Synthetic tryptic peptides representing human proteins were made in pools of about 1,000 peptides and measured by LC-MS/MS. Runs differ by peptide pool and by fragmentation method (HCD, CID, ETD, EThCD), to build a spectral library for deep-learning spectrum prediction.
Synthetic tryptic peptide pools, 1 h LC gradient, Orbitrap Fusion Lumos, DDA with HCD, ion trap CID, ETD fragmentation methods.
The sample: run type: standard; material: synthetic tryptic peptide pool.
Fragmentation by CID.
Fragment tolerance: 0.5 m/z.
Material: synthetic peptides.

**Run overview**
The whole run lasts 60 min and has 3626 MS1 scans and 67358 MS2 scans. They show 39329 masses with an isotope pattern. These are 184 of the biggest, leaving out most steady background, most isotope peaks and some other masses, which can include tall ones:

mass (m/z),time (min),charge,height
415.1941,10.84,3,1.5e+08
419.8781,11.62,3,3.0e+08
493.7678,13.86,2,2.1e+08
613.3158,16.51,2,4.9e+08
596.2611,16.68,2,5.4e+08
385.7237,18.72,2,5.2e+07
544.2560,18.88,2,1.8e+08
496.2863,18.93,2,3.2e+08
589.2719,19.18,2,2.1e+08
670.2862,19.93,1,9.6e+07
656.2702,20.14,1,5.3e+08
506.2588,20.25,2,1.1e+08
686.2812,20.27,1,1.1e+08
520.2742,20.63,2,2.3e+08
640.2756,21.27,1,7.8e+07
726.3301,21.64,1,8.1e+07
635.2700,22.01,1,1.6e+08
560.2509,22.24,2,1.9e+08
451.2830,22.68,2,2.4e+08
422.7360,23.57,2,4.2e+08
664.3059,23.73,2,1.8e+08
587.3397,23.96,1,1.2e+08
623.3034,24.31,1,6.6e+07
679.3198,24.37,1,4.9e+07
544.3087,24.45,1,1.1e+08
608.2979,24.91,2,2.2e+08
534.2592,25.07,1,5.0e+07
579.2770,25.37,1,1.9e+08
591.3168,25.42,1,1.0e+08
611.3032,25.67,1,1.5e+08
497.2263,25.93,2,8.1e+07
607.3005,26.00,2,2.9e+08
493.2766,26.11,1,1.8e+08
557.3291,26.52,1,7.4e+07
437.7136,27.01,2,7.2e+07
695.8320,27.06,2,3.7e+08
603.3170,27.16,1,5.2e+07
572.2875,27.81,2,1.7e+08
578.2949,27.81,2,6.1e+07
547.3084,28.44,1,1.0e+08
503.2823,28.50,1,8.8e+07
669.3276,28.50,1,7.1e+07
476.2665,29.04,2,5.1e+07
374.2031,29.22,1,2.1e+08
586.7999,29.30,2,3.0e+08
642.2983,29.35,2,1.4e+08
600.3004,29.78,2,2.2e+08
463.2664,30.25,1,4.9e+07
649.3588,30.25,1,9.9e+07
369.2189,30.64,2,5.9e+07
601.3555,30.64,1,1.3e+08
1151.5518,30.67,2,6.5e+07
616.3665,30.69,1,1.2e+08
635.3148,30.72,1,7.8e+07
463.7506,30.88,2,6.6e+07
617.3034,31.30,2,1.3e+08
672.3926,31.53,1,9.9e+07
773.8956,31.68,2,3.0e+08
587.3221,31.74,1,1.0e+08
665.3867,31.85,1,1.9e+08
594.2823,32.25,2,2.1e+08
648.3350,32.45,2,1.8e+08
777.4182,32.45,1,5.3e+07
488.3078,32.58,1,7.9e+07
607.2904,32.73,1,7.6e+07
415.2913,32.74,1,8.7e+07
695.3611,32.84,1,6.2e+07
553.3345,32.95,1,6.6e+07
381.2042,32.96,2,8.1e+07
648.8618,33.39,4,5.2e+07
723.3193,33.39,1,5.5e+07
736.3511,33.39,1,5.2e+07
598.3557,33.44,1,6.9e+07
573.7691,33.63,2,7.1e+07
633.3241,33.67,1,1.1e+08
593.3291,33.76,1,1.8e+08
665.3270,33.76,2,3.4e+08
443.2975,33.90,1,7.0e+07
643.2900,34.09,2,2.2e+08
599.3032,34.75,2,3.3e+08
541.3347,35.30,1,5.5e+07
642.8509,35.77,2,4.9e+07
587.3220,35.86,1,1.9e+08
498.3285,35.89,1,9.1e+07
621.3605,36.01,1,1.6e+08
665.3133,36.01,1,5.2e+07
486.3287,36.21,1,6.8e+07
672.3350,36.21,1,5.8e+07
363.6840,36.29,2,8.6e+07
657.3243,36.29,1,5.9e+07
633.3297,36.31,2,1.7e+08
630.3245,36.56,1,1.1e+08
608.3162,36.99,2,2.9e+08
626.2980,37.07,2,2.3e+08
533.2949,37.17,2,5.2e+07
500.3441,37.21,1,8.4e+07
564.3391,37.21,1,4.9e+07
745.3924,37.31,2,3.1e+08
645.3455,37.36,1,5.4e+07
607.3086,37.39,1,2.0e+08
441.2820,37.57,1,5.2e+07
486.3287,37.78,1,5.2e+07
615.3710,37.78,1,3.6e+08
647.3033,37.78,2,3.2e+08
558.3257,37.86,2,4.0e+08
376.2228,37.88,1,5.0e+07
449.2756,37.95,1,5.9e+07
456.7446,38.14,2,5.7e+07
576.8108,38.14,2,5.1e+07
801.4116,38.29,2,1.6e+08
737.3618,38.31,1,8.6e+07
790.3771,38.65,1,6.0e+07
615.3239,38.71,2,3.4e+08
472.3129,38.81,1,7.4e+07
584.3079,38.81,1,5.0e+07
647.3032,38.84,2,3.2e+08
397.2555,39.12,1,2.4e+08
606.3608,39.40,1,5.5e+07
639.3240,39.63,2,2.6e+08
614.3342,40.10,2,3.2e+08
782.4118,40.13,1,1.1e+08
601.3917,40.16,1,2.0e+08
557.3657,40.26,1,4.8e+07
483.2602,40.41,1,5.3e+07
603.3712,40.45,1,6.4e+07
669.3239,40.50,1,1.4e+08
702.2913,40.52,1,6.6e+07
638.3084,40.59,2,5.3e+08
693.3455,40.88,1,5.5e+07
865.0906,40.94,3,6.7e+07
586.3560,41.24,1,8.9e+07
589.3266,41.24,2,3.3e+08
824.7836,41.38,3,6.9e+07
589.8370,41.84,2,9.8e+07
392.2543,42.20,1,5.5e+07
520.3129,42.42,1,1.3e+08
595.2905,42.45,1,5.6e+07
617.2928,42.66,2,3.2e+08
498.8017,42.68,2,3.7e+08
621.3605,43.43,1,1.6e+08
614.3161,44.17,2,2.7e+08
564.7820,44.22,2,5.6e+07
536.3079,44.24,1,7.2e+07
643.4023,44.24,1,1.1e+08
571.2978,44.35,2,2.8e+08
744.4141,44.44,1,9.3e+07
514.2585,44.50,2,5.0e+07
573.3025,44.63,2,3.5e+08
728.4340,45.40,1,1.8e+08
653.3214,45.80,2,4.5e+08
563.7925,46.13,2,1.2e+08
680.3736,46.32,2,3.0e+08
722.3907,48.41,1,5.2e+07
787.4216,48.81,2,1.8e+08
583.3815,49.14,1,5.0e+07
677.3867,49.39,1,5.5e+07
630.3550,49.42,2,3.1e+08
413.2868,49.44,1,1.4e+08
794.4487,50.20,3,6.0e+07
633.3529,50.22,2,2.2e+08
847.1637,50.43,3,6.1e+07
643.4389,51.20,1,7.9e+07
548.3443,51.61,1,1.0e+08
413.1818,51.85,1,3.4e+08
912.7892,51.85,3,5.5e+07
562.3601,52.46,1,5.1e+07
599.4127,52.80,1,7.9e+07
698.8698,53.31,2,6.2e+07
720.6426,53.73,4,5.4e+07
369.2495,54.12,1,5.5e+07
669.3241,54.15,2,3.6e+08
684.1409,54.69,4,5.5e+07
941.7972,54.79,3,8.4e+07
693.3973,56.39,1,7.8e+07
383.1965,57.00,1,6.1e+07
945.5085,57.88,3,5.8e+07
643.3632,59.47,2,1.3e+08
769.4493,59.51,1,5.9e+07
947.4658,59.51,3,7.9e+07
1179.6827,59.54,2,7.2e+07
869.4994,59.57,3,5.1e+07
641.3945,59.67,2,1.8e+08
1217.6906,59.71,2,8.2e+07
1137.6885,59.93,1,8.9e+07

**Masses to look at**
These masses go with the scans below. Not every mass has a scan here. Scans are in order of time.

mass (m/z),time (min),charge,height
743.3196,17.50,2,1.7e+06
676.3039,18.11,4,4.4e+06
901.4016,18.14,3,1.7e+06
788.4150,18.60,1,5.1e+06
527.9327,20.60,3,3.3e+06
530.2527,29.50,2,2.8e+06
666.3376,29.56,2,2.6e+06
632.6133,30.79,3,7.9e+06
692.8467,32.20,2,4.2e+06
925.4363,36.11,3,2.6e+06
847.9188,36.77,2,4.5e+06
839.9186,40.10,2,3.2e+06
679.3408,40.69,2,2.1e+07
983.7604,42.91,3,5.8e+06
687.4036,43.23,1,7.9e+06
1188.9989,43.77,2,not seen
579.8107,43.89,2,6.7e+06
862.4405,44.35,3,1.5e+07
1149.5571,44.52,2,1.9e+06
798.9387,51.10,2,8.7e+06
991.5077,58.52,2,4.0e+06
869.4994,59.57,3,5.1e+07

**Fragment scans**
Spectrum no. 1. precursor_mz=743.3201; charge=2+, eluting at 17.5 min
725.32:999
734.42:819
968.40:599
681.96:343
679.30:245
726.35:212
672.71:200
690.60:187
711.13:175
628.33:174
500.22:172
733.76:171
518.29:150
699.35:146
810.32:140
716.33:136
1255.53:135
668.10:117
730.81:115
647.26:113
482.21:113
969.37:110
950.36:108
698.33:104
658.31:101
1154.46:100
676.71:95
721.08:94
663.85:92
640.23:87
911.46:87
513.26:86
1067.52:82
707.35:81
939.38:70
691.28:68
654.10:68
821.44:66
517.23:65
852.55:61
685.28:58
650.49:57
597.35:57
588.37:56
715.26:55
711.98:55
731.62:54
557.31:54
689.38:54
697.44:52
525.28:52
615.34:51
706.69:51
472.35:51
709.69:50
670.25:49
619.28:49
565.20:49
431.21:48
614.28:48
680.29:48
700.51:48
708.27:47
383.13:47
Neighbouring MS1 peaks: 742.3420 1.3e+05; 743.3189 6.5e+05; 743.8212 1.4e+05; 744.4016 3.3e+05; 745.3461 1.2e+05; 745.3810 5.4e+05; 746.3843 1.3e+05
Assignment: TETSVGTYESHSTS
Estimated confidence: 99%
Ion assignments: 431.21 -> y_4; 500.22 -> b_5-H2O or y_5-H2O; 518.29 -> b_5 or y_5; 525.28 -> y_10-H2O^2+; 557.31 -> b_6-H2O; 619.28 -> y_12-H2O^2+; 628.33 -> y_12^2+; 640.23 -> b_12^2+; 647.26 -> y_6; 658.31 -> b_7-H2O; 681.96 -> b_13-H2O^2+; 734.42 -> parent-H2O^2+; 810.32 -> y_7; 821.44 -> b_8-H2O; 911.46 -> y_8; 950.36 -> b_9-H2O or y_9-H2O; 968.40 -> y_9; 969.37 -> y_9 iso1; 1067.52 -> y_10; 1154.46 -> y_11; 1255.53 -> y_12

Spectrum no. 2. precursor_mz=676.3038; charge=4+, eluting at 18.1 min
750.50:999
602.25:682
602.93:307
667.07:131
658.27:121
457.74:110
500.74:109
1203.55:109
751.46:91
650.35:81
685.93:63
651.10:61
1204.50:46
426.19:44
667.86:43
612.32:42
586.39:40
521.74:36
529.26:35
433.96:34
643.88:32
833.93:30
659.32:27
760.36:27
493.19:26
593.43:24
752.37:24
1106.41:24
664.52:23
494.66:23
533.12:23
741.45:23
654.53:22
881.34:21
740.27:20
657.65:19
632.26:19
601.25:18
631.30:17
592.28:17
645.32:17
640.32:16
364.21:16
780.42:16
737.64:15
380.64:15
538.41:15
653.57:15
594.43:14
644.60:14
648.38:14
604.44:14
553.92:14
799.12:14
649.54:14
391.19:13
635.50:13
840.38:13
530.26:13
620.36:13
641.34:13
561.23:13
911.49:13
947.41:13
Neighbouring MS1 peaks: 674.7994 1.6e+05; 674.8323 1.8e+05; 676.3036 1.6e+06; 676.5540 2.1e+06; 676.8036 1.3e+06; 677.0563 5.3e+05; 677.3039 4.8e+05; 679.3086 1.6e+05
Assignment: HLATHAEPGQEQAEPPQEC[+57.0215]VEC[+57.0215]GK
Estimated confidence: 99%
Ion assignments: 457.74 -> b_9^2+ or b_13^3+; 493.19 -> y_4; 500.74 -> b_14^3+; 521.74 -> b_10^2+; 586.39 -> b_11^2+; 602.25 -> y_10^2+; 650.35 -> b_12^2+; 667.07 -> y_11^2+; 685.93 -> b_13^2+; 741.45 -> b_14-H2O^2+; 750.50 -> b_14^2+; 760.36 -> b_7; 881.34 -> y_7; 1106.41 -> y_9; 1203.55 -> y_10; 1204.50 -> y_10 iso1

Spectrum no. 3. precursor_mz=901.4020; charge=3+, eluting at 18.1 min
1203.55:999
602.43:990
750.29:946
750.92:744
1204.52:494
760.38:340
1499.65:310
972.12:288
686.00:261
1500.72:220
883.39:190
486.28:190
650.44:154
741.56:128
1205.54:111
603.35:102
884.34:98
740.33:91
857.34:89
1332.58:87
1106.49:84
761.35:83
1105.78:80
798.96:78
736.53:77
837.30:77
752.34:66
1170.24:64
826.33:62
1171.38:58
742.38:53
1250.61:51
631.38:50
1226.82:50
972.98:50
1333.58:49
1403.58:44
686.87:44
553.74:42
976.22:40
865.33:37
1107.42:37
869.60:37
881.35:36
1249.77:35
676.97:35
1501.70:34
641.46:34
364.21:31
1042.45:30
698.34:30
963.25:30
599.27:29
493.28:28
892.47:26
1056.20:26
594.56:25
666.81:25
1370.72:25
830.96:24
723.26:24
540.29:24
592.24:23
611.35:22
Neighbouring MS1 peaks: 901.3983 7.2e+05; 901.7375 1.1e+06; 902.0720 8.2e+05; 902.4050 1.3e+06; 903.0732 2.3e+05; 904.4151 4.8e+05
The same neutral mass as scan 2, in a different charge state and at about the same time. Shared peaks include scan 2's b_13^2+, b_14^2+, y_4, y_7, y_9, y_10, y_10^2+ and y_11^2+.
Assignment: HLATHAEPGQEQAEPPQEC[+57.0215]VEC[+57.0215]GK
Estimated confidence: 99%
Ion assignments: 364.21 -> y_3; 493.28 -> y_4; 553.74 -> y_9^2+; 592.24 -> y_5; 602.43 -> y_10^2+; 631.38 -> b_6; 650.44 -> b_12^2+; 666.81 -> y_11^2+; 686.00 -> b_13^2+; 741.56 -> b_14-H2O^2+; 750.29 -> b_14^2+; 752.34 -> y_6; 760.38 -> b_7; 761.35 -> b_7 iso1; 798.96 -> b_15^2+; 830.96 -> y_14^2+; 857.34 -> b_8; 881.35 -> y_7; 972.12 -> y_17^2+; 1042.45 -> b_10; 1056.20 -> b_19^2+; 1106.49 -> y_9; 1107.42 -> y_9 iso1; 1170.24 -> b_21^2+; 1203.55 -> y_10; 1204.52 -> y_10 iso1; 1332.58 -> y_11; 1333.58 -> y_11 iso1; 1370.72 -> b_13; 1403.58 -> y_12; 1499.65 -> b_14; 1500.72 -> b_14 iso1

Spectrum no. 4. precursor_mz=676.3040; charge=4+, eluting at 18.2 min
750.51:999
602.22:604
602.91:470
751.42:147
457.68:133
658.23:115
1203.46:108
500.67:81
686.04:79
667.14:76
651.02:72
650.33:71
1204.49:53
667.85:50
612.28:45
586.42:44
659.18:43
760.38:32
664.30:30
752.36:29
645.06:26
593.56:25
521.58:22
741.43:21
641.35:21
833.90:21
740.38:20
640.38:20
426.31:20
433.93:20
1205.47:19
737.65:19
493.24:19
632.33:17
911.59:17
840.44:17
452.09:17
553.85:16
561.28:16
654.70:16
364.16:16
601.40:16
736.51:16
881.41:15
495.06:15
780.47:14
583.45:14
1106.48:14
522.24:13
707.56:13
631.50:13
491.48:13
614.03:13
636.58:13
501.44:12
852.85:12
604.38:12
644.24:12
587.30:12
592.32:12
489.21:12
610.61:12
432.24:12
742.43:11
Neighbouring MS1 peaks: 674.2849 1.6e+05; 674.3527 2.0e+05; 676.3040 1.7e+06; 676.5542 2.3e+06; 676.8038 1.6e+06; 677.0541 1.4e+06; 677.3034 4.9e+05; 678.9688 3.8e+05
Same precursor as scan 2 and at about the same time. Recurring here: scan 2's b_7, b_11^2+, b_12^2+, b_13^2+, b_14^2+, b_14^3+ and y_10.
Assignment: HLATHAEPGQEQAEPPQEC[+57.0215]VEC[+57.0215]GK
Estimated confidence: 99%
Ion assignments: 457.68 -> b_9^2+ or b_13^3+; 500.67 -> b_14^3+; 586.42 -> b_11^2+; 602.22 -> y_10^2+ or b_17-H2O^3+; 641.35 -> b_12-H2O^2+; 650.33 -> b_12^2+; 686.04 -> b_13^2+; 741.43 -> b_14-H2O^2+; 750.51 -> b_14^2+; 760.38 -> b_7; 1203.46 -> y_10; 1204.49 -> y_10 iso1

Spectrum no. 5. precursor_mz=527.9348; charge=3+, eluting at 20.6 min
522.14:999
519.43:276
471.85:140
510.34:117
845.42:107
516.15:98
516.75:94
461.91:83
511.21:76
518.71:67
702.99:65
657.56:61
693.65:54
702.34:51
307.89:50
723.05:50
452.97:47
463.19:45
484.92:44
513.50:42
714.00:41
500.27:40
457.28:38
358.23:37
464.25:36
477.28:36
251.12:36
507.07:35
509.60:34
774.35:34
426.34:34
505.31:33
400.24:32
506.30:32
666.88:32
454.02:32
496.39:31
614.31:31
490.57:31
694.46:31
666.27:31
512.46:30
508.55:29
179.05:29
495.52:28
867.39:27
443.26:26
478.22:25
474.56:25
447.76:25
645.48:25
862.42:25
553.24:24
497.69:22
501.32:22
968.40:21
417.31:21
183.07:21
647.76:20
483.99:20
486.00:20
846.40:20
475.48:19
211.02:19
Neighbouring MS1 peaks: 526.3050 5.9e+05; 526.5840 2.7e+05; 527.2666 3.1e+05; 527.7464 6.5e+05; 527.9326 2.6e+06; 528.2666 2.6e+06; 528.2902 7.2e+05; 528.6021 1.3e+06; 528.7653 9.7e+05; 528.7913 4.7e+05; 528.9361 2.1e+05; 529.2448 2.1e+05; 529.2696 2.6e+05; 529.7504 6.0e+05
Assignment: HLIIHTGEKPYNC[+57.0215]
Estimated confidence: 99%
Ion assignments: 179.05 -> y_1; 251.12 -> b_2; 358.23 -> b_6^2+; 477.28 -> b_4; 522.14 -> parent-H2O^3+; 614.31 -> b_5; 645.48 -> b_11^2+; 723.05 -> y_12^2+; 867.39 -> y_7; 968.40 -> y_8

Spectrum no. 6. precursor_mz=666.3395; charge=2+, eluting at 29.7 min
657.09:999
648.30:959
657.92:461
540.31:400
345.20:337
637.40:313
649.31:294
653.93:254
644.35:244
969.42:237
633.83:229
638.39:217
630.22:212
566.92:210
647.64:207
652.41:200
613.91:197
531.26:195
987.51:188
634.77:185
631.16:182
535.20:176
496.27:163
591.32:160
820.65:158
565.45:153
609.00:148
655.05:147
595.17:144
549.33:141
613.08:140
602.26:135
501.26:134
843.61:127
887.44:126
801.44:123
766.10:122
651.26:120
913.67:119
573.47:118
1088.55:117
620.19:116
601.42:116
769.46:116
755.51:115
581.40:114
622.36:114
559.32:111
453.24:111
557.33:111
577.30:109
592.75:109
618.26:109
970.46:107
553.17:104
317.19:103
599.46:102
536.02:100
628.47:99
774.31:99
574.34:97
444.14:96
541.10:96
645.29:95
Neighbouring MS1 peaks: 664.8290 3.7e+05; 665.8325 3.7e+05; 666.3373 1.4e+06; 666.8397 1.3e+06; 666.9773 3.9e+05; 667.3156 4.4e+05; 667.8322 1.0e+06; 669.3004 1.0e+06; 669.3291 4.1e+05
Assignment: SDIEENLSVTPK
Estimated confidence: 99%
Ion assignments: 345.20 -> y_3; 444.14 -> y_4; 531.26 -> y_5; 565.45 -> y_10^2+; 644.35 -> y_6; 645.29 -> y_6 iso1; 657.09 -> parent-H2O^2+; 801.44 -> b_7; 887.44 -> y_8; 969.42 -> b_9-H2O; 987.51 -> b_9; 1088.55 -> b_10

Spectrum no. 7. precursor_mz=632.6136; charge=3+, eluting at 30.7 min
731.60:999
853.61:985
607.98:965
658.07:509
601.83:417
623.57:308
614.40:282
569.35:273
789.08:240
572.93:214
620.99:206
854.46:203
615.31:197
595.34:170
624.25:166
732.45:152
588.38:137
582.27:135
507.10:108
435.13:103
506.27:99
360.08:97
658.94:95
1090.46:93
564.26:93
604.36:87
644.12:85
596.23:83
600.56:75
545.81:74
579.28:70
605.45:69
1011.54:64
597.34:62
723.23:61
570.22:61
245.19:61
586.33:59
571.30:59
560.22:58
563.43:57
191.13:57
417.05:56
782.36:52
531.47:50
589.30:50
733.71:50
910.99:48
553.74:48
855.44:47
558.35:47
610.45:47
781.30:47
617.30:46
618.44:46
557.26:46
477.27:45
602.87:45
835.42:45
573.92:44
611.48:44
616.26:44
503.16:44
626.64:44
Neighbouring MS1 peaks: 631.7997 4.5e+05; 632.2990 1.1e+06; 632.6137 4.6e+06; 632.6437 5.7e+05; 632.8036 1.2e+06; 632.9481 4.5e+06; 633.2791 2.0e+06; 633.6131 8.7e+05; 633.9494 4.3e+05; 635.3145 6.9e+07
Assignment: GHMLYLTGDRGIM[+15.9949]DEDG
Estimated confidence: 90%
Ion assignments: 191.13 -> y_2; 417.05 -> y_4-H2O; 435.13 -> y_4; 569.35 -> b_15^3+; 572.93 -> b_10^2+; 582.27 -> y_5; 658.07 -> b_12^2+; 731.60 -> b_13^2+; 789.08 -> b_14^2+; 853.61 -> b_15^2+

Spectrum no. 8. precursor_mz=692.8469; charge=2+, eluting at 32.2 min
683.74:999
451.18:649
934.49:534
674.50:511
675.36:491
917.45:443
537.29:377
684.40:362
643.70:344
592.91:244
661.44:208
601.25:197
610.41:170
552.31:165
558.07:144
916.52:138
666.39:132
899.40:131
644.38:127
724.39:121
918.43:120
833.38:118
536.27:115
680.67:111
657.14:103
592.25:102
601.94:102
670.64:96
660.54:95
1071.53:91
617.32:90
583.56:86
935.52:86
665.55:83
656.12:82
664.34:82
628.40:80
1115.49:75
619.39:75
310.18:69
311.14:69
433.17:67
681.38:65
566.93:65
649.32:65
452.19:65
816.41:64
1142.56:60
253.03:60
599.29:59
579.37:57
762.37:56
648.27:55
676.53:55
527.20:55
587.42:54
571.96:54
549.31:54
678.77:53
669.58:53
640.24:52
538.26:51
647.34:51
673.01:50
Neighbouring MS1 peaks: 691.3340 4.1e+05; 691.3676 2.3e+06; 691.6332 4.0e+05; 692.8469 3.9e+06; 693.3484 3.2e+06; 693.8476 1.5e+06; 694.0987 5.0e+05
Assignment: QNAPHITATPTSF
Estimated confidence: 99%
Ion assignments: 253.03 -> y_2; 433.17 -> y_4-H2O; 451.18 -> y_4; 452.19 -> y_4 iso1; 536.27 -> y_10^2+; 552.31 -> y_5; 571.96 -> y_11^2+; 610.41 -> b_12^2+; 644.38 -> b_6-NH3; 661.44 -> b_6; 683.74 -> parent-H2O^2+; 724.39 -> y_7; 762.37 -> b_7; 816.41 -> b_8-NH3; 833.38 -> b_8; 916.52 -> b_9-H2O; 917.45 -> b_9-NH3; 918.43 -> b_9-NH3 iso1; 934.49 -> b_9; 935.52 -> b_9 iso1; 1071.53 -> y_10; 1115.49 -> b_11-NH3; 1142.56 -> y_11

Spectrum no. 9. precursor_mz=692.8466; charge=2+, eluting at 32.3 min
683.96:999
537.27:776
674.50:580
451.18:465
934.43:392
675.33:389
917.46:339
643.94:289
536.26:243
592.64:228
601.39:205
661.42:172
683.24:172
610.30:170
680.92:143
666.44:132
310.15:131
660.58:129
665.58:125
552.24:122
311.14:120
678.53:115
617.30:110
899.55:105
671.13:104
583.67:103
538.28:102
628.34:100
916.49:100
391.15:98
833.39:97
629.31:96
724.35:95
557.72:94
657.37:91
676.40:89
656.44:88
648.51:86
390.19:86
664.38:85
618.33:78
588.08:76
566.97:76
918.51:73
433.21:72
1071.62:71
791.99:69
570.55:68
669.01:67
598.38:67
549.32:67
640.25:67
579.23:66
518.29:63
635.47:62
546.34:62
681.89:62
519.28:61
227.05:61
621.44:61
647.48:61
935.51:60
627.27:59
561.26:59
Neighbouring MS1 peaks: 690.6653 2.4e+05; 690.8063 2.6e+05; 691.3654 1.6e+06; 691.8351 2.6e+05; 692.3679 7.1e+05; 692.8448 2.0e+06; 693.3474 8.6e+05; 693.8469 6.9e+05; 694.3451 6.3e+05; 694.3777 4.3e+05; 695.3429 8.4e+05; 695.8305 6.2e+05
The same precursor as scan 8 and at about the same time. The peaks in common include scan 8's b_8, b_9, b_12^2+, y_4, y_5, y_7, y_10 and y_10^2+.
Assignment: QNAPHITATPTSF
Estimated confidence: 99%
Ion assignments: 433.21 -> y_4-H2O; 451.18 -> y_4; 536.26 -> y_10^2+; 552.24 -> y_5; 610.30 -> b_12^2+; 661.42 -> b_6; 683.96 -> parent-H2O^2+; 724.35 -> y_7; 833.39 -> b_8; 916.49 -> b_9-H2O; 917.46 -> b_9-NH3; 918.51 -> b_9-NH3 iso1; 934.43 -> b_9; 935.51 -> b_9 iso1; 1071.62 -> y_10

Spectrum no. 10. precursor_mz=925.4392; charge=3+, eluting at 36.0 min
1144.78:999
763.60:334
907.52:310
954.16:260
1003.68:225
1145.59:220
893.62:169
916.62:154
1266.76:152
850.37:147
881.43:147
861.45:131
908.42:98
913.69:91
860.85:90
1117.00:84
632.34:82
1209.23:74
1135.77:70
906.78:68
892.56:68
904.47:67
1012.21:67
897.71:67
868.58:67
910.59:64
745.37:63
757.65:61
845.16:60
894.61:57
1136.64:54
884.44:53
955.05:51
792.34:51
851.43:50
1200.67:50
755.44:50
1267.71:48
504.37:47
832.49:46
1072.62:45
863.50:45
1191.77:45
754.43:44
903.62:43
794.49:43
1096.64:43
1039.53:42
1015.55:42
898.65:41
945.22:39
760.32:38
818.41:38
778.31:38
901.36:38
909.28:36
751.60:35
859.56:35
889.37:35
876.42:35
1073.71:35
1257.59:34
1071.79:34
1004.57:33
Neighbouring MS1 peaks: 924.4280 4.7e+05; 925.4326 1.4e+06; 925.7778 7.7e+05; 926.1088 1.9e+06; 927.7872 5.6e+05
Assignment: LDEPGEQVSVHTGEQEM[+15.9949]FLQETVR
Estimated confidence: 99%
Ion assignments: 504.37 -> y_4; 632.34 -> y_5; 745.37 -> y_6; 850.37 -> b_8-H2O; 860.85 -> y_14^2+; 892.56 -> y_7; 910.59 -> y_15^2+; 954.16 -> y_16^2+; 1003.68 -> y_17^2+; 1015.55 -> b_18^2+; 1039.53 -> y_8; 1209.23 -> y_21^2+

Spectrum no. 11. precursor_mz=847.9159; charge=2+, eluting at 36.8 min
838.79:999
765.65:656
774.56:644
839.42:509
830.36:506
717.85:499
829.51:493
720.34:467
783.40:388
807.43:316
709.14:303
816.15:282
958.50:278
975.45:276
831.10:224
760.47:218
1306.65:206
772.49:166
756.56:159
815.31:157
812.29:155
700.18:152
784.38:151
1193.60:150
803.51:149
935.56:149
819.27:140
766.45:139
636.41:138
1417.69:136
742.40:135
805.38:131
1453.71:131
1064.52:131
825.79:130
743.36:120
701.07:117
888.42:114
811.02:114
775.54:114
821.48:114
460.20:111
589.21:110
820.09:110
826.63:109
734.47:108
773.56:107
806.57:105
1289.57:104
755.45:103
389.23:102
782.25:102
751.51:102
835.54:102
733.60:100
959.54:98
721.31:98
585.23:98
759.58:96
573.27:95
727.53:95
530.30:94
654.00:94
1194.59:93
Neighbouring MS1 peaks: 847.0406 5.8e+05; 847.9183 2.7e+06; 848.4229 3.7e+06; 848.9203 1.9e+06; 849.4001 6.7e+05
Assignment: QILM[+15.9949]EEKSPSFQLE
Estimated confidence: 99%
Ion assignments: 389.23 -> y_3; 654.00 -> b_11^2+; 717.85 -> b_12^2+; 720.34 -> y_6; 721.31 -> y_6 iso1; 727.53 -> y_12^2+; 742.40 -> b_6-H2O; 760.47 -> b_6; 774.56 -> b_13^2+; 807.43 -> y_7; 838.79 -> parent-H2O^2+; 888.42 -> b_7; 935.56 -> y_8; 958.50 -> b_8-NH3; 959.54 -> b_8-NH3 iso1; 975.45 -> b_8; 1064.52 -> y_9; 1193.60 -> y_10; 1194.59 -> y_10 iso1; 1289.57 -> b_11-NH3; 1306.65 -> b_11; 1417.69 -> b_12-NH3; 1453.71 -> y_12

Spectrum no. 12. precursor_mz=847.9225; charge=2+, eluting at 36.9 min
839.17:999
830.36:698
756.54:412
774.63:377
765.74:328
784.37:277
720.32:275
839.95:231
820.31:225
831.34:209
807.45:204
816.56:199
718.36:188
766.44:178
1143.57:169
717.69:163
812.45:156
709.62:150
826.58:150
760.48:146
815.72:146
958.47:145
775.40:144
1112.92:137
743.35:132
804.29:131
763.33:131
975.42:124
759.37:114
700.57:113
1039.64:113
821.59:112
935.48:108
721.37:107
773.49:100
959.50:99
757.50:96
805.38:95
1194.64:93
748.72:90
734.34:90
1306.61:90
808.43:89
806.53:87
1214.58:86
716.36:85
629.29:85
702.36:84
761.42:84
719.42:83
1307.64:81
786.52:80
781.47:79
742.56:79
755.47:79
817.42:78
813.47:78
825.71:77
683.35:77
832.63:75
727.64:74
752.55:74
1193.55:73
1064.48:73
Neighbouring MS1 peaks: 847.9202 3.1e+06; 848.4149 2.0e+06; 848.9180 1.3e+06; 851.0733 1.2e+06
Same precursor as scan 11 and at about the same time. Recurring here: that scan's b_11, b_13^2+, y_6, y_7, y_8, y_9, y_10 and y_12^2+.
Assignment: QILM[+15.9949]EEKSPSFQLE
Estimated confidence: 99%
Ion assignments: 702.36 -> y_6-H2O; 720.32 -> y_6; 721.37 -> y_6 iso1; 727.64 -> y_12^2+; 742.56 -> b_6-H2O; 743.35 -> b_6-NH3; 760.48 -> b_6; 761.42 -> b_6 iso1; 774.63 -> b_13^2+; 807.45 -> y_7; 808.43 -> y_7 iso1; 839.17 -> parent-H2O^2+; 935.48 -> y_8; 958.47 -> b_8-NH3; 959.50 -> b_8-NH3 iso1; 975.42 -> b_8; 1064.48 -> y_9; 1193.55 -> y_10; 1306.61 -> b_11; 1307.64 -> b_11 iso1

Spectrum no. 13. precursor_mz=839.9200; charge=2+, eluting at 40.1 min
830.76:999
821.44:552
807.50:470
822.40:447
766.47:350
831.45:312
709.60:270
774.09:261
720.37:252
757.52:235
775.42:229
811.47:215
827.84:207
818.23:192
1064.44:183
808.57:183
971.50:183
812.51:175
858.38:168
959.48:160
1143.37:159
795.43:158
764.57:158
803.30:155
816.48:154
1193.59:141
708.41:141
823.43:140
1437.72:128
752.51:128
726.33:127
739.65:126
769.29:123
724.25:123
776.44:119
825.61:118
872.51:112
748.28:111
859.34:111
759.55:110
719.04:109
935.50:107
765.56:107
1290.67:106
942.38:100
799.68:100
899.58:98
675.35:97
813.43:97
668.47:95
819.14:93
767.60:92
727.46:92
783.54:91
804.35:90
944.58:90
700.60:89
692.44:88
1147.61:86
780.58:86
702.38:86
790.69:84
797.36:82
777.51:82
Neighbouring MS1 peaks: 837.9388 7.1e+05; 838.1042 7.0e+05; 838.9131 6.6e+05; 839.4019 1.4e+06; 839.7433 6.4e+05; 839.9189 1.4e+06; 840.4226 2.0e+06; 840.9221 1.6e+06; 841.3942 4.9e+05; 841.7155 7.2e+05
Relative to scan 11, this peptide measures about 15.99 Da lighter. Recurring here: scan 11's y_6, y_7, y_8, y_9 and y_10. Moved by the same mass, divided by the ion's charge: that scan's b_7 to 872.51, b_8 to 959.48, b_11 to 1290.67, b_13^2+ to 766.47, y_12 to 1437.72.
Assignment: QILMEEKSPSFQLE
Estimated confidence: 99%
Ion assignments: 702.38 -> y_6-H2O; 720.37 -> y_6; 726.33 -> b_6-H2O; 766.47 -> b_13^2+; 807.50 -> y_7; 808.57 -> y_7 iso1; 830.76 -> parent-H2O^2+; 872.51 -> b_7; 935.50 -> y_8; 942.38 -> b_8-NH3; 959.48 -> b_8; 1064.44 -> y_9; 1193.59 -> y_10; 1290.67 -> b_11; 1437.72 -> y_12

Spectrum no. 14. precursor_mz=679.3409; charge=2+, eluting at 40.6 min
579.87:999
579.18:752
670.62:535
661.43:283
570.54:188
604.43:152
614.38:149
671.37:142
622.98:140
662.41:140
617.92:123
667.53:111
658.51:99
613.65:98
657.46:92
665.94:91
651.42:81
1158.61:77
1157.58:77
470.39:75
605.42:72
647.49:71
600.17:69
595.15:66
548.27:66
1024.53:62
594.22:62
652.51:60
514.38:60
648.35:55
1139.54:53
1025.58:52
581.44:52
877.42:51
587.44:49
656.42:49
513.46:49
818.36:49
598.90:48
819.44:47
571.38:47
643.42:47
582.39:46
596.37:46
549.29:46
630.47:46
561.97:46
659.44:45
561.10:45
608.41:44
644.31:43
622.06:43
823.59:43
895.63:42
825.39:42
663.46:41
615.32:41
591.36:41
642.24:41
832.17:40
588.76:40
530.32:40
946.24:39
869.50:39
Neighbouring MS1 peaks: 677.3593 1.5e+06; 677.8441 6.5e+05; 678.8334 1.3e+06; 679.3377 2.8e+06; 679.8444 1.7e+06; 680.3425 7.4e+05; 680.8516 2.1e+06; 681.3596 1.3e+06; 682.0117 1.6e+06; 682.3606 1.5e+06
Assignment: LSPNQSHLFDSL
Estimated confidence: 99%
Ion assignments: 570.54 -> b_10^2+ or y_10-H2O^2+; 579.18 -> y_10^2+; 594.22 -> y_5; 622.98 -> y_11^2+; 670.62 -> parent-H2O^2+; 818.36 -> y_7; 877.42 -> b_8; 1024.53 -> b_9; 1157.58 -> y_10

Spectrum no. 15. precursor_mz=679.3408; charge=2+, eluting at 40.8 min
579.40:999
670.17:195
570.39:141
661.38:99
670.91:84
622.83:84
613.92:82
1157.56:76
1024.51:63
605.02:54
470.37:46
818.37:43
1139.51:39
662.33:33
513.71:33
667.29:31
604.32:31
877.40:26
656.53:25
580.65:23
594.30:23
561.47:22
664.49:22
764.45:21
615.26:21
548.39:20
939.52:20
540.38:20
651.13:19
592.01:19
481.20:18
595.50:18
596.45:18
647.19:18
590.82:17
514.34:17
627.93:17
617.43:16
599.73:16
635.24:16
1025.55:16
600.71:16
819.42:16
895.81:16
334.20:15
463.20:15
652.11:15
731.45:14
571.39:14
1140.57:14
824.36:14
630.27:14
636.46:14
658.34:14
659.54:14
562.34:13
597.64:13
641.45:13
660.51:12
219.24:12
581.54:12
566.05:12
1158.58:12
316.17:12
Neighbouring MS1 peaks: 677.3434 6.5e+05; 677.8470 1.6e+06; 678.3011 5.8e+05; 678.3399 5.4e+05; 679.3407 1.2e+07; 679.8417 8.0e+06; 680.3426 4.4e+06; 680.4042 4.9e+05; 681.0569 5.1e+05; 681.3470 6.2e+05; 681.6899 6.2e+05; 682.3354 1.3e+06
The same precursor as scan 14 and at about the same time. The peaks in common include that scan's b_8, b_9, y_5, y_7, y_10, y_10^2+ and y_11^2+.
Assignment: LSPNQSHLFDSL
Estimated confidence: 99%
Ion assignments: 570.39 -> b_10^2+ or y_10-H2O^2+; 579.40 -> y_10^2+; 594.30 -> y_5; 613.92 -> b_11^2+ or y_11-H2O^2+; 622.83 -> y_11^2+; 670.17 -> parent-H2O^2+; 764.45 -> b_7; 818.37 -> y_7; 819.42 -> y_7 iso1; 877.40 -> b_8; 1024.51 -> b_9; 1025.55 -> b_9 iso1; 1157.56 -> y_10; 1158.58 -> y_10 iso1

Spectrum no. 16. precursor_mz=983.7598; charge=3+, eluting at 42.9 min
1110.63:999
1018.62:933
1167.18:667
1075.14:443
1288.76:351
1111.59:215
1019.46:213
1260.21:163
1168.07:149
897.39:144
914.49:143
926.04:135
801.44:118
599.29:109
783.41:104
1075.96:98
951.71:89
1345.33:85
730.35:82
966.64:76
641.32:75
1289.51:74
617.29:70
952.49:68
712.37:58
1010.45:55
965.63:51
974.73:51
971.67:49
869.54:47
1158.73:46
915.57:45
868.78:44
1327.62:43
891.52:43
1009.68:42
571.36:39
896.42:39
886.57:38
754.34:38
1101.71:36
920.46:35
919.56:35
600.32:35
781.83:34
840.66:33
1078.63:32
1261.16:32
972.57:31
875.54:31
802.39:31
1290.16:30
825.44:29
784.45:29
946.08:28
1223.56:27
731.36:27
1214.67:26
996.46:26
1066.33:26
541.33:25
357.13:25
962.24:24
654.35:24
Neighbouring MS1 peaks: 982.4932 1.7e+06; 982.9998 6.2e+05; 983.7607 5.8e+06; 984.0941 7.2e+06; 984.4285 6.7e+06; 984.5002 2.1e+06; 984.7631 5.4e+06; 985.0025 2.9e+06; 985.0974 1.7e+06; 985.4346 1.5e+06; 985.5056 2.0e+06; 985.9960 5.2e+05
Assignment: EMIGWIALGQNSSGEEEQDHWEEM[+15.9949]K
Estimated confidence: 98%
Ion assignments: 599.29 -> b_5-H2O; 600.32 -> b_5-H2O iso1; 617.29 -> b_5; 712.37 -> b_6-H2O; 730.35 -> b_6; 731.36 -> b_6 iso1; 781.83 -> y_12^2+; 783.41 -> b_7-H2O; 784.45 -> b_7-H2O iso1; 801.44 -> b_7; 802.39 -> b_7 iso1; 825.44 -> y_13^2+; 868.78 -> y_14^2+; 875.54 -> y_6; 897.39 -> y_23^3+ or b_8-NH3; 914.49 -> b_8; 915.57 -> b_8 iso1; 926.04 -> y_15^2+; 1018.62 -> y_17^2+; 1075.14 -> y_18^2+; 1110.63 -> y_19^2+; 1167.18 -> y_20^2+; 1260.21 -> y_21^2+; 1288.76 -> y_22^2+; 1345.33 -> y_23^2+

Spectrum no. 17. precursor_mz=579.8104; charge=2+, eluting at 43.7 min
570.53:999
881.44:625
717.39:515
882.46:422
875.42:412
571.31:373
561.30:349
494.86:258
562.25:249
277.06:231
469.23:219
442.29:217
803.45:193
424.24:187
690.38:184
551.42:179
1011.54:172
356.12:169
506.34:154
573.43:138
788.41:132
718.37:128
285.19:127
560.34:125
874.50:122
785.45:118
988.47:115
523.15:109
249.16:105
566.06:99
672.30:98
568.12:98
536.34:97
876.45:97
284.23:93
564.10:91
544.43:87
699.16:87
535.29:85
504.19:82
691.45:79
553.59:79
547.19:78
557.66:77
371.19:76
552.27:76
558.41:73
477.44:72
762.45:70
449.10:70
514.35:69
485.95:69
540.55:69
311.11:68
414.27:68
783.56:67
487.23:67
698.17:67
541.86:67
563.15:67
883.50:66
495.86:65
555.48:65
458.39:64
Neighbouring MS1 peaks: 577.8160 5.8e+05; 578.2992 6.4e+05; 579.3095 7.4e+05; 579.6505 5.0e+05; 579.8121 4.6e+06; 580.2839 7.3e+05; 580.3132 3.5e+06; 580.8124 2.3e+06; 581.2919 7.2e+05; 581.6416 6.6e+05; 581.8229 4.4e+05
Assignment: GLISAFTIAHE
Estimated confidence: 99%
Ion assignments: 284.23 -> b_3; 285.19 -> y_2; 356.12 -> y_3; 371.19 -> b_4; 414.27 -> a_5; 424.24 -> b_5-H2O; 442.29 -> b_5; 469.23 -> y_4; 494.86 -> y_9^2+; 551.42 -> y_10^2+; 672.30 -> b_7-H2O; 690.38 -> b_7; 691.45 -> b_7 iso1; 717.39 -> y_6; 718.37 -> y_6 iso1; 785.45 -> b_8-H2O; 788.41 -> y_7; 803.45 -> b_8; 874.50 -> b_9; 875.42 -> y_8; 876.45 -> y_8 iso1; 988.47 -> y_9; 1011.54 -> b_10

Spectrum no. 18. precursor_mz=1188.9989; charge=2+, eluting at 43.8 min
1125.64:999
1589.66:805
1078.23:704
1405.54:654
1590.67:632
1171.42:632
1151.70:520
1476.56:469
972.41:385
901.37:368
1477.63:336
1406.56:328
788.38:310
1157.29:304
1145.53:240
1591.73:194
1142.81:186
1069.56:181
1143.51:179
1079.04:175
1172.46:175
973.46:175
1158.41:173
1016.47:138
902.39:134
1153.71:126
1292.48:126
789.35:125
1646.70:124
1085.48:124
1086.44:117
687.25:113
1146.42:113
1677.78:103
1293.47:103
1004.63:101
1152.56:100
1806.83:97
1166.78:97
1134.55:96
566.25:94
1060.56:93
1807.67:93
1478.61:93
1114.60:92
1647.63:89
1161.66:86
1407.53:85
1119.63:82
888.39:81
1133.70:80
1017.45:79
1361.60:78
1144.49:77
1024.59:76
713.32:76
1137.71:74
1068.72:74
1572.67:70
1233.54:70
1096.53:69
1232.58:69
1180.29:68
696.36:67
Assignment: HGYDVDSNQEM[+15.9949]IALGC[+57.0215]SNFFG
Estimated confidence: 99%
Ion assignments: 687.25 -> b_6; 713.32 -> y_6-H2O; 788.38 -> y_7; 789.35 -> y_7 iso1; 888.39 -> b_8; 901.37 -> y_8; 902.39 -> y_8 iso1; 972.41 -> y_9; 973.46 -> y_9 iso1; 1004.63 -> b_18^2+; 1016.47 -> b_9; 1017.45 -> b_9 iso1; 1078.23 -> b_19^2+; 1085.48 -> y_10; 1145.53 -> b_10; 1146.42 -> b_10 iso1; 1151.70 -> b_20^2+; 1232.58 -> y_11; 1292.48 -> b_11; 1293.47 -> b_11 iso1; 1361.60 -> y_12; 1405.54 -> b_12; 1406.56 -> b_12 iso1; 1476.56 -> b_13; 1477.63 -> b_13 iso1; 1572.67 -> b_14-NH3; 1589.66 -> b_14; 1590.67 -> b_14 iso1; 1646.70 -> b_15; 1647.63 -> b_15 iso1; 1806.83 -> b_16; 1807.67 -> b_16 iso1

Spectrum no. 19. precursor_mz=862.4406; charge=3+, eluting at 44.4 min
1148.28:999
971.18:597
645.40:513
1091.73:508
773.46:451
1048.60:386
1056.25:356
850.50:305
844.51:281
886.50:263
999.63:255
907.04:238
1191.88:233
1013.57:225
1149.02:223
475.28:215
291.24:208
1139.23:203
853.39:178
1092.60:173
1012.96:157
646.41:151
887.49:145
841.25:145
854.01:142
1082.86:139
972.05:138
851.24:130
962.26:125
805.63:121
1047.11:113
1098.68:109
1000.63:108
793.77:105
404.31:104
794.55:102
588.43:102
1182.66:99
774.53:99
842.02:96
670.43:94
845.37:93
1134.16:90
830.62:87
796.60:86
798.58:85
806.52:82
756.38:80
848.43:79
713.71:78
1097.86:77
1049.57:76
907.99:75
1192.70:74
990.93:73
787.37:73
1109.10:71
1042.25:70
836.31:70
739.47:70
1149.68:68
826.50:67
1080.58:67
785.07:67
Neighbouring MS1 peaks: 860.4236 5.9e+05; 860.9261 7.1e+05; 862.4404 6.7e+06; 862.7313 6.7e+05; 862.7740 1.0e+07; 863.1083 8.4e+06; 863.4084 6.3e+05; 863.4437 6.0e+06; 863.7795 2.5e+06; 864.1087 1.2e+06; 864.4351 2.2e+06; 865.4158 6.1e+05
Assignment: VGVC[+57.0215]TLHGGTLEDSC[+57.0215]LLQGLAISGK
Estimated confidence: 99%
Ion assignments: 291.24 -> y_3; 404.31 -> y_4; 475.28 -> y_5; 588.43 -> y_6; 645.40 -> y_7; 646.41 -> y_7 iso1; 670.43 -> b_13^2+; 713.71 -> b_14^2+; 739.47 -> a_7; 756.38 -> y_8-NH3; 773.46 -> y_8; 774.53 -> y_8 iso1; 785.07 -> b_15-H2O^2+; 850.50 -> b_16^2+; 853.39 -> y_16^2+ or a_9; 886.50 -> y_9; 887.49 -> y_9 iso1; 907.04 -> b_17^2+; 971.18 -> b_18^2+; 999.63 -> y_10; 1000.63 -> y_10 iso1; 1047.11 -> b_20-H2O^2+; 1056.25 -> b_20^2+; 1091.73 -> b_21^2+; 1139.23 -> b_22-H2O^2+; 1148.28 -> b_22^2+; 1182.66 -> b_23-H2O^2+; 1191.88 -> b_23^2+

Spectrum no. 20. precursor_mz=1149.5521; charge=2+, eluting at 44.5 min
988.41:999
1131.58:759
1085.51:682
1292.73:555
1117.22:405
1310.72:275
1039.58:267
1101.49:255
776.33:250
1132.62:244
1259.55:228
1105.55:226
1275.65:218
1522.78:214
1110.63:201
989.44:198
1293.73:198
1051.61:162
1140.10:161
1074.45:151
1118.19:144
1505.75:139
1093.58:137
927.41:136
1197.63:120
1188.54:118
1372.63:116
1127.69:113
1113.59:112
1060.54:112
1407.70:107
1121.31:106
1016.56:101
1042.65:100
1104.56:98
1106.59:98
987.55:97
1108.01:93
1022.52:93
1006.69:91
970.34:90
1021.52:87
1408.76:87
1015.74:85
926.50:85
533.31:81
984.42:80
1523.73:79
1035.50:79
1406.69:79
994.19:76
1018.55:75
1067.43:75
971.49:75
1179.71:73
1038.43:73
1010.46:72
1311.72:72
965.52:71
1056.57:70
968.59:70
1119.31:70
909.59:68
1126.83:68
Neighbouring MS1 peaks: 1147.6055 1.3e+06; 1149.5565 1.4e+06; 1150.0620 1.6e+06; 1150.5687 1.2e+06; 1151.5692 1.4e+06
Assignment: QAEIAHLYIASLPDPQEATAC[+57.0215]
Estimated confidence: 90%
Ion assignments: 533.31 -> y_5-H2O; 776.33 -> y_7; 909.59 -> b_8-NH3; 926.50 -> b_8; 988.41 -> y_9; 989.44 -> y_9 iso1; 1021.52 -> b_9-H2O; 1022.52 -> b_9-NH3; 1039.58 -> b_9; 1060.54 -> b_20^2+; 1085.51 -> y_20^2+; 1093.58 -> b_10-NH3; 1101.49 -> y_10; 1110.63 -> b_10; 1179.71 -> b_11-H2O; 1188.54 -> y_11; 1197.63 -> b_11; 1259.55 -> y_12; 1292.73 -> b_12-H2O; 1310.72 -> b_12; 1311.72 -> b_12 iso1; 1372.63 -> y_13; 1407.70 -> b_13; 1408.76 -> b_13 iso1; 1505.75 -> b_14-NH3; 1522.78 -> b_14; 1523.73 -> b_14 iso1

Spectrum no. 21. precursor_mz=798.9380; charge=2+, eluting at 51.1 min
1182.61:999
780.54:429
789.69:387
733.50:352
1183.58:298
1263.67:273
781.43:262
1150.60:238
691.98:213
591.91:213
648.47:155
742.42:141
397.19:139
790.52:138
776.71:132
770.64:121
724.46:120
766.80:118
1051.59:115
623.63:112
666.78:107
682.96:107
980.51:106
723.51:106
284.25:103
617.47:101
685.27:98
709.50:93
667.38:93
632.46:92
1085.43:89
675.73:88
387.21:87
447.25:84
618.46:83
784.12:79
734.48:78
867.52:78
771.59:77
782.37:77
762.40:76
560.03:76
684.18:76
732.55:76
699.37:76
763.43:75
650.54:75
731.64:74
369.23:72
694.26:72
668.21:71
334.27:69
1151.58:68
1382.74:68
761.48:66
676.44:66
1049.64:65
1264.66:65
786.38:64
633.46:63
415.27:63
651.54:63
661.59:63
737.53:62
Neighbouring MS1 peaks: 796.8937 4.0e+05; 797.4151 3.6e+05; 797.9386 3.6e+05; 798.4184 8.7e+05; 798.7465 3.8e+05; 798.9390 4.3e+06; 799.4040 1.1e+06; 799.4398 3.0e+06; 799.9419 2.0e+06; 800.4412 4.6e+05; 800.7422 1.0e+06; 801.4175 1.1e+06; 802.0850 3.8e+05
Assignment: ITSLPAM[+15.9949]HLGLLSDL
Estimated confidence: 99%
Ion assignments: 284.25 -> b_3-H2O; 334.27 -> y_3; 387.21 -> a_4; 397.19 -> b_4-H2O; 415.27 -> b_4; 447.25 -> y_4; 591.91 -> y_11^2+; 617.47 -> y_6; 632.46 -> b_12^2+; 648.47 -> y_12^2+; 682.96 -> y_13-H2O^2+; 691.98 -> y_13^2+; 733.50 -> b_14^2+ or y_14-H2O^2+; 742.42 -> y_14^2+; 789.69 -> parent-H2O^2+; 980.51 -> b_9; 1085.43 -> y_10; 1150.60 -> b_11; 1151.58 -> b_11 iso1; 1182.61 -> y_11; 1183.58 -> y_11 iso1; 1263.67 -> b_12; 1264.66 -> b_12 iso1; 1382.74 -> y_13

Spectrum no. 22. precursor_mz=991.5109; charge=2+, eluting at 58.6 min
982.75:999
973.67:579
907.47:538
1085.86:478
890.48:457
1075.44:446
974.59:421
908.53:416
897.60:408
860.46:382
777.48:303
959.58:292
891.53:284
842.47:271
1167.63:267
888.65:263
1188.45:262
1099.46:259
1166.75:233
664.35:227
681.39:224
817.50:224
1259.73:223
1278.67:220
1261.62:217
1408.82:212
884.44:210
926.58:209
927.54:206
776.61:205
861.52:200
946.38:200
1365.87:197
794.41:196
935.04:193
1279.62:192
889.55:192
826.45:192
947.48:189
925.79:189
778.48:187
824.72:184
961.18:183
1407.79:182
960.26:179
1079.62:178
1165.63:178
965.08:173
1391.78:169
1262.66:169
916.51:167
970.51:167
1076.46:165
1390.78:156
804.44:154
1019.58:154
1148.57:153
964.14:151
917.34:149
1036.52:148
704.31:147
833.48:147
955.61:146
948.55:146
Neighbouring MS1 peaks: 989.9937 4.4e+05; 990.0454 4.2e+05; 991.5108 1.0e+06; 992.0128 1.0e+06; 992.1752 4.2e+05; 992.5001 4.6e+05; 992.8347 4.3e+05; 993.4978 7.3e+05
Assignment: QRDPLALIEELEQEEGL
Estimated confidence: 99%
Ion assignments: 664.35 -> b_6-NH3; 681.39 -> b_6; 704.31 -> y_6; 777.48 -> b_7-NH3; 778.48 -> b_7-NH3 iso1; 794.41 -> b_7; 817.50 -> y_7; 890.48 -> b_8-NH3; 891.53 -> b_8-NH3 iso1; 897.60 -> b_15^2+; 907.47 -> b_8; 946.38 -> y_8; 982.75 -> parent-H2O^2+; 1036.52 -> b_9; 1075.44 -> y_9; 1076.46 -> y_9 iso1; 1148.57 -> b_10-NH3; 1165.63 -> b_10; 1188.45 -> y_10; 1261.62 -> b_11-NH3; 1262.66 -> b_11-NH3 iso1; 1278.67 -> b_11; 1279.62 -> b_11 iso1; 1407.79 -> b_12

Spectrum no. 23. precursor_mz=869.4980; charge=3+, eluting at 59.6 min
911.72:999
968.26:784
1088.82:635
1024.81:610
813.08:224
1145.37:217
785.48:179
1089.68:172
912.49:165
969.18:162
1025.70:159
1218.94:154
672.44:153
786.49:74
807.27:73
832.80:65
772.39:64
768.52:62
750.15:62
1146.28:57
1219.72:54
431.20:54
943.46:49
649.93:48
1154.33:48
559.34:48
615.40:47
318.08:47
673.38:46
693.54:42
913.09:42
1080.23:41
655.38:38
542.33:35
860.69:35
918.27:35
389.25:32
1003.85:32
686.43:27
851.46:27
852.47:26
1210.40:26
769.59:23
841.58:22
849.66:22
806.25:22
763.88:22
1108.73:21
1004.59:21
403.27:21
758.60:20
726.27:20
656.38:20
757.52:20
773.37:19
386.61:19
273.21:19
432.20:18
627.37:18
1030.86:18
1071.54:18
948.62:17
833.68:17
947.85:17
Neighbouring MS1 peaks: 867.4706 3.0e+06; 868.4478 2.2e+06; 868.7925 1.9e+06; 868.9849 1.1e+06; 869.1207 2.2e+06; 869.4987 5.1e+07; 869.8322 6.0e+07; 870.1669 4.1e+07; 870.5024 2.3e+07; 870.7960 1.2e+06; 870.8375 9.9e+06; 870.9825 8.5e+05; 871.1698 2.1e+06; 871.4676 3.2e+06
Assignment: AVFLQLLPLLLSRAQGNPGASLDGR
Estimated confidence: 99%
Ion assignments: 318.08 -> b_3; 403.27 -> a_4; 431.20 -> b_4; 432.20 -> b_4 iso1; 542.33 -> b_5-NH3; 559.34 -> b_5; 649.93 -> y_13^2+; 672.44 -> b_6; 673.38 -> b_6 iso1; 693.54 -> y_14^2+; 772.39 -> y_8; 773.37 -> y_8 iso1; 785.48 -> b_7; 786.49 -> b_7 iso1; 813.08 -> y_23^3+; 911.72 -> y_18^2+; 918.27 -> b_17^2+; 943.46 -> y_10; 968.26 -> y_19^2+; 1024.81 -> y_20^2+; 1071.54 -> y_11; 1088.82 -> y_21^2+; 1108.73 -> b_10; 1145.37 -> y_22^2+; 1218.94 -> y_23^2+

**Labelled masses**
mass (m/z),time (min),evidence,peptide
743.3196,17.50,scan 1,TETSVGTYESHSTS
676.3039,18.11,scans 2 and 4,HLATHAEPGQEQAEPPQEC[+57.0215]VEC[+57.0215]GK
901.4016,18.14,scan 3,HLATHAEPGQEQAEPPQEC[+57.0215]VEC[+57.0215]GK
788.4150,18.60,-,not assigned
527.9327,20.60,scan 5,HLIIHTGEKPYNC[+57.0215]
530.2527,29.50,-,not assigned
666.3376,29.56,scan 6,SDIEENLSVTPK
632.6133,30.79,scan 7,GHMLYLTGDRGIM[+15.9949]DEDG
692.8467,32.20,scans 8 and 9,QNAPHITATPTSF
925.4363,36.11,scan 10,LDEPGEQVSVHTGEQEM[+15.9949]FLQETVR
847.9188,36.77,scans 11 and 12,QILM[+15.9949]EEKSPSFQLE
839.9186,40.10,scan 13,QILMEEKSPSFQLE
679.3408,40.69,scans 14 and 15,LSPNQSHLFDSL
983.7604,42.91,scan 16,EMIGWIALGQNSSGEEEQDHWEEM[+15.9949]K
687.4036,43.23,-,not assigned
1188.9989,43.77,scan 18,HGYDVDSNQEM[+15.9949]IALGC[+57.0215]SNFFG
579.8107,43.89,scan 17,GLISAFTIAHE
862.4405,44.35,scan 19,VGVC[+57.0215]TLHGGTLEDSC[+57.0215]LLQGLAISGK
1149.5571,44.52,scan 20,QAEIAHLYIASLPDPQEATAC[+57.0215]
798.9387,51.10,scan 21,ITSLPAM[+15.9949]HLGLLSDL
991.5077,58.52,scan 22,QRDPLALIEELEQEEGL
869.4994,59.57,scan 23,AVFLQLLPLLLSRAQGNPGASLDGR